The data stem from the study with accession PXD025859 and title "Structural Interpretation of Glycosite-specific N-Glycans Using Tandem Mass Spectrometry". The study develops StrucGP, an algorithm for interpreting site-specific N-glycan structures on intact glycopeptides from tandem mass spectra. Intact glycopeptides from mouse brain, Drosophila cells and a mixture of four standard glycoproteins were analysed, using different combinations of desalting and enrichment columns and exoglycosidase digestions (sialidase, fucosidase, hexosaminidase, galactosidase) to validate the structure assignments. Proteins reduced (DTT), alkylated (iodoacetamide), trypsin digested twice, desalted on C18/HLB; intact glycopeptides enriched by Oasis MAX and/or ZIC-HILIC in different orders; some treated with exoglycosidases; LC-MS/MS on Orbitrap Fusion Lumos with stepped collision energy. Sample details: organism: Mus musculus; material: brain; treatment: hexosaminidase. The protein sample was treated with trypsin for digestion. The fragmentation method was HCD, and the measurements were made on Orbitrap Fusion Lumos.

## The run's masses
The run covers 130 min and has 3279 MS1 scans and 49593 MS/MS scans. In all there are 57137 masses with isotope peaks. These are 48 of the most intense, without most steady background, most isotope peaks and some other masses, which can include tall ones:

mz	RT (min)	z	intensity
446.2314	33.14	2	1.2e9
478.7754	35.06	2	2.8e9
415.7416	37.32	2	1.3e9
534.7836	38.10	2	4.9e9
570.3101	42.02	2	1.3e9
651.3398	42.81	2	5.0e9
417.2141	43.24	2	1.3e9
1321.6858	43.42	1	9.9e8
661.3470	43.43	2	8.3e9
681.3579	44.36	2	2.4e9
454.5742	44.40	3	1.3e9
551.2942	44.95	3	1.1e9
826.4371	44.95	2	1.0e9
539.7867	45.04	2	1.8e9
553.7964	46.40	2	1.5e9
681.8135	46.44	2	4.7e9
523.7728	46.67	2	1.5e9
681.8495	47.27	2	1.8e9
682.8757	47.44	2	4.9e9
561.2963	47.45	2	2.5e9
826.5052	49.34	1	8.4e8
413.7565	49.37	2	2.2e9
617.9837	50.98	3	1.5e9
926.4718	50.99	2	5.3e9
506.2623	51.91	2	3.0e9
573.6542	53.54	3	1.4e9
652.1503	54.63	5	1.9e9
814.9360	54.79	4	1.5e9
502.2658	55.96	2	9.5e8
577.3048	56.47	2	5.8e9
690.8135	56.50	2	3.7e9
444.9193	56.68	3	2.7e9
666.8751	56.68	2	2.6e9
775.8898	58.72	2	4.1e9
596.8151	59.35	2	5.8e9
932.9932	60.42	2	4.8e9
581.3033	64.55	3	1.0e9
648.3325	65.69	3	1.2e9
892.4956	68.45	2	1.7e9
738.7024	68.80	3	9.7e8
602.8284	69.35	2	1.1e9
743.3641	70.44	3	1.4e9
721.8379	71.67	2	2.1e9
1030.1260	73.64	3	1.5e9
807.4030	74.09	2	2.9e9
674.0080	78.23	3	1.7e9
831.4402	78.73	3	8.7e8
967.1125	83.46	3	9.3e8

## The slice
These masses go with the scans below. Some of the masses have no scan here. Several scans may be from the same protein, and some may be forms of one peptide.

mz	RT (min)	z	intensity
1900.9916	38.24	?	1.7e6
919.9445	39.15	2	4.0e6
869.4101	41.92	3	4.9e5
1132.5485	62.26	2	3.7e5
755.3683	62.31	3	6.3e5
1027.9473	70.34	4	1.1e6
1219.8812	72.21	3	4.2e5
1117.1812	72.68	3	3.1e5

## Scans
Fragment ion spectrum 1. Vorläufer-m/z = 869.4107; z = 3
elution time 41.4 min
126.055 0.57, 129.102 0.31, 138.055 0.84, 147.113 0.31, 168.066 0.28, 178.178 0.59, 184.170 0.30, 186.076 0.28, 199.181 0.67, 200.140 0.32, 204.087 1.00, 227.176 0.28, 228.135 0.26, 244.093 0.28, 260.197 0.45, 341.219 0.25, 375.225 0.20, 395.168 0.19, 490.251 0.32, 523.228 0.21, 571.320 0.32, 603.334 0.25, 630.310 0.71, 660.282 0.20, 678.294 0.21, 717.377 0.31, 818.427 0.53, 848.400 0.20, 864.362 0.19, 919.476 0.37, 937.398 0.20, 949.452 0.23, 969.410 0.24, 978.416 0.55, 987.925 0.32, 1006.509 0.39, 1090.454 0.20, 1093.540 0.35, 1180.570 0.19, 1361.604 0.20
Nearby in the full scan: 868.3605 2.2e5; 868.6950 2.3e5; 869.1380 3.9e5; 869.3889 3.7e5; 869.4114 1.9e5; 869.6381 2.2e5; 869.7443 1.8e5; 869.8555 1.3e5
Explained peaks: y1+ (147.11) | y5+ (630.31) | b2+ (227.18) | b3+ (341.22) | y1-H2O+ (129.10) | a2+ (199.18)
Call: IINLDN[Deamidated]ESQTTSSSNNEKPEQEK
Reliability: doubtful, 15%
Other possibilities: IINLDNESQTTSSSNN[Deamidated]EKPEQEK [doubtful, 15%]; IINLDNESQTTSSSN[Deamidated]NEKPEQEK [doubtful, 15%]; IINLDNESQ[Deamidated]TTSSSNNEKPEQEK [doubtful, 10%]
Positional isomers that this scan does not fully resolve.
From: WD repeat-containing protein 48 (Wdr48, Q8BH57), if the peptide is right

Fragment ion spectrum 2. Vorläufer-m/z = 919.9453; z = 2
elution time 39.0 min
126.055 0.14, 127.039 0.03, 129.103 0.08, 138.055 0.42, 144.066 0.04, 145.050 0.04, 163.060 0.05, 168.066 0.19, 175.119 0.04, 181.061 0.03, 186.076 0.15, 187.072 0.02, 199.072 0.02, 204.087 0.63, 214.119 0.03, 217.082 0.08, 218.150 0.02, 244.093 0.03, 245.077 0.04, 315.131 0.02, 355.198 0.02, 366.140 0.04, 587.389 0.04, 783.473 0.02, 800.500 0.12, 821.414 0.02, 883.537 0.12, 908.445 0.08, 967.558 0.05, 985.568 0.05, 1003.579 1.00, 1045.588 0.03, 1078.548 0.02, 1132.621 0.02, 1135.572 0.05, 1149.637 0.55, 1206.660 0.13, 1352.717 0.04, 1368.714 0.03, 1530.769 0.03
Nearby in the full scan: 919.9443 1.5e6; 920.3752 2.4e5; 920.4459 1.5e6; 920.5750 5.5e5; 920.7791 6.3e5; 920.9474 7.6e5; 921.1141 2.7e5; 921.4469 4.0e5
Explained peaks: y1+ (175.12) | y5+ (587.39) | b2+ (214.12) | ox HexNAc fragment (138.06) | ox HexNAc fragment (144.07) | ox HexNAc-2H2O (168.07) | ox HexNAc-H2O (186.08) | ox HexNAc (204.09) | ox HexHexNAc (366.14) | Y0+ (800.50) | Y1+ (1003.58) | Y1+Fuc+ (1149.64) | Y2+ (1206.66) | Y2+Fuc+ (1352.72) | Y3+ (1368.71) | Y4+ (1530.77)
Call: N[Glycan:HexNAc2Hex3Fuc1]VTVVLR
Reliability: fairly confident, 90%
Other possibilities: none
From: Lysosome-associated membrane glycoprotein 1 (Lamp1, P11438)

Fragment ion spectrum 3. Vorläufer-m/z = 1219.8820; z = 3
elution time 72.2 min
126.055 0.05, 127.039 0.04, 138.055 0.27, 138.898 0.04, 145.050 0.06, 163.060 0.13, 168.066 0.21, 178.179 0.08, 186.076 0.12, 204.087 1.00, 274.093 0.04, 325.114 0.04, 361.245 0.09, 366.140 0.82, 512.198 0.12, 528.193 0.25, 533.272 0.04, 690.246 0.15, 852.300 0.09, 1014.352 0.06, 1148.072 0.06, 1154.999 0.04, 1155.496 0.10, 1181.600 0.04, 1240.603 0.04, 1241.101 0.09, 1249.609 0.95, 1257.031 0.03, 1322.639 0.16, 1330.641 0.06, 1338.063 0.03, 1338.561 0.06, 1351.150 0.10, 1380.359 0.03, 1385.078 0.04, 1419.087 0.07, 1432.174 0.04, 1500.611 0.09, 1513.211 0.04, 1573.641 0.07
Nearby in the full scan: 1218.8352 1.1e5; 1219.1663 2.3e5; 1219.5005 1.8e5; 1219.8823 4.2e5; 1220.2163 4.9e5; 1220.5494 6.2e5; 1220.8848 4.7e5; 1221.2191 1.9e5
Explained peaks: none made
Call: no peptide assigned

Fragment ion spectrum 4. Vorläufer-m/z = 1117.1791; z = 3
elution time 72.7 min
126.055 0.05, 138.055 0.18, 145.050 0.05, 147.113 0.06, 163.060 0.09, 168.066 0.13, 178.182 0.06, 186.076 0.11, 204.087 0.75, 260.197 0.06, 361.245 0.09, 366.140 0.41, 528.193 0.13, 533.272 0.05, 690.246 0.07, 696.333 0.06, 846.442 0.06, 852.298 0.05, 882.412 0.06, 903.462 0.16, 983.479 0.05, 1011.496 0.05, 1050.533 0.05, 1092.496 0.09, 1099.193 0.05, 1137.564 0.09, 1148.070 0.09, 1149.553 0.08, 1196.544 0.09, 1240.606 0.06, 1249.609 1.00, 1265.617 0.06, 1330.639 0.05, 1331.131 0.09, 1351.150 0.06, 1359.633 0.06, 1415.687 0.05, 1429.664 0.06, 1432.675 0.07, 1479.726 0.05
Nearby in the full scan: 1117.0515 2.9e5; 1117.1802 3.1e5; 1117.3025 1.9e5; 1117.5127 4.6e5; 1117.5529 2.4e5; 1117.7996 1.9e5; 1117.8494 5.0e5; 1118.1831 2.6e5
Explained peaks: none made
Call: none found

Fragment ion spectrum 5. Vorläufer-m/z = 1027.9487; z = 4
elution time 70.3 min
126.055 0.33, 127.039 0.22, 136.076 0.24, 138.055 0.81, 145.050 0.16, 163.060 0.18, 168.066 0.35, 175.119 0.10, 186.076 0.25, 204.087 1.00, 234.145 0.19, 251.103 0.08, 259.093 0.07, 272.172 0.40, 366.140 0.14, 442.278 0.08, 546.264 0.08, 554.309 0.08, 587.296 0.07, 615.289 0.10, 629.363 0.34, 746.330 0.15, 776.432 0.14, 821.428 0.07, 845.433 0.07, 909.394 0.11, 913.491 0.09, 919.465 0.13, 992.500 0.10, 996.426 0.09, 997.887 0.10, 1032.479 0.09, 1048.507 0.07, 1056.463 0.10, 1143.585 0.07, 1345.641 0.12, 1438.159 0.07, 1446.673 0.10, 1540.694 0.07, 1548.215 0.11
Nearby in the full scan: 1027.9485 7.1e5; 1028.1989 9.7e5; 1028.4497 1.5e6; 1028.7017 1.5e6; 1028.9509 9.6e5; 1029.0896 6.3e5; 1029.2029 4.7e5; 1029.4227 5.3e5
Explained peaks: y2+ (234.15) | y6+ (629.36) | y7+ (776.43) | y8+ (913.49) | y10+ (1143.59) | y12+ (1345.64) | b2+ (251.10) | b5+ (615.29) | b6+ (746.33) | b7+ (909.39) | b8+ (1056.46) | a5+ (587.30) | ox HexNAc fragment (138.06) | ox HexNAc-2H2O (168.07) | ox HexNAc-H2O (186.08) | ox HexNAc (204.09) | ox HexHexNAc (366.14) | Y1+++ (1032.48) | Y0++ (1446.67) | Y1++ (1548.22) | imm(Y) (136.08)
Call: YSVQHMYFTYN[Glycan:HexNAc2Hex5]LSDTEHFPNAISK
Reliability: fairly confident, 90%
Other possibilities: none
From: Lysosome-associated membrane glycoprotein 1 (Lamp1, P11438)

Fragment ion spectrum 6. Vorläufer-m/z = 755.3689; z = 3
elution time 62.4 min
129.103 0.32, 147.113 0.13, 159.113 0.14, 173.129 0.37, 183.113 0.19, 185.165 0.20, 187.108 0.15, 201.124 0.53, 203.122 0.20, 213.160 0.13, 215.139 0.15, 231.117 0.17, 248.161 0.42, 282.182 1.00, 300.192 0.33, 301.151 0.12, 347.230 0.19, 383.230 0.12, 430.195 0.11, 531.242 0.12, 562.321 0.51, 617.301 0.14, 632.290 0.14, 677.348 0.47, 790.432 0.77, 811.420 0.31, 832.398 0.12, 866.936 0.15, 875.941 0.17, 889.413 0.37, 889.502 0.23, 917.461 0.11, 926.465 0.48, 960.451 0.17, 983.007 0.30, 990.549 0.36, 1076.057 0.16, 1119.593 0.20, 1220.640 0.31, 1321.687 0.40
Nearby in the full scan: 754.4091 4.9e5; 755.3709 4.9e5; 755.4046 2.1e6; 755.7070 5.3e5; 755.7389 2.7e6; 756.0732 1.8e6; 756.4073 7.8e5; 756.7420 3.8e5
Explained peaks: y6+ (617.30) | y8+ (832.40) | y9+ (889.41) | y10+ (960.45) | b2+ (231.12) | a2+ (203.12)
Call: MVLAVSDGELTSTAGSQAQGEGR
Reliability: fairly confident, 90%
Other possibilities: none
From: Regulator of G-protein signaling 14 (Rgs14, P97492)

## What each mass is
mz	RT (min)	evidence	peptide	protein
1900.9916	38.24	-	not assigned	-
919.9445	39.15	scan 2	N[Glycan:HexNAc2Hex3Fuc1]VTVVLR	Lamp1
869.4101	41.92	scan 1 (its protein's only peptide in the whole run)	IINLDN[Deamidated]ESQTTSSSNNEKPEQEK (only a guess)	Wdr48, if the peptide is right (rests on one peptide)
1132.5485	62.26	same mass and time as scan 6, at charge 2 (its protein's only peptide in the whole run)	MVLAVSDGELTSTAGSQAQGEGR	Rgs14 (rests on one peptide)
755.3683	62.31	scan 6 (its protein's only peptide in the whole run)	MVLAVSDGELTSTAGSQAQGEGR	Rgs14 (rests on one peptide)
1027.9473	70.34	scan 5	YSVQHMYFTYN[Glycan:HexNAc2Hex5]LSDTEHFPNAISK	Lamp1
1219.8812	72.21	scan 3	not assigned	-
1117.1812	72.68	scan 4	not assigned	-

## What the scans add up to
- Scans 2 and 5: 2 peptides of Lysosome-associated membrane glycoprotein 1 (Lamp1, P11438). These scans cover residues 105-128 and 159-165 of its 406 residues.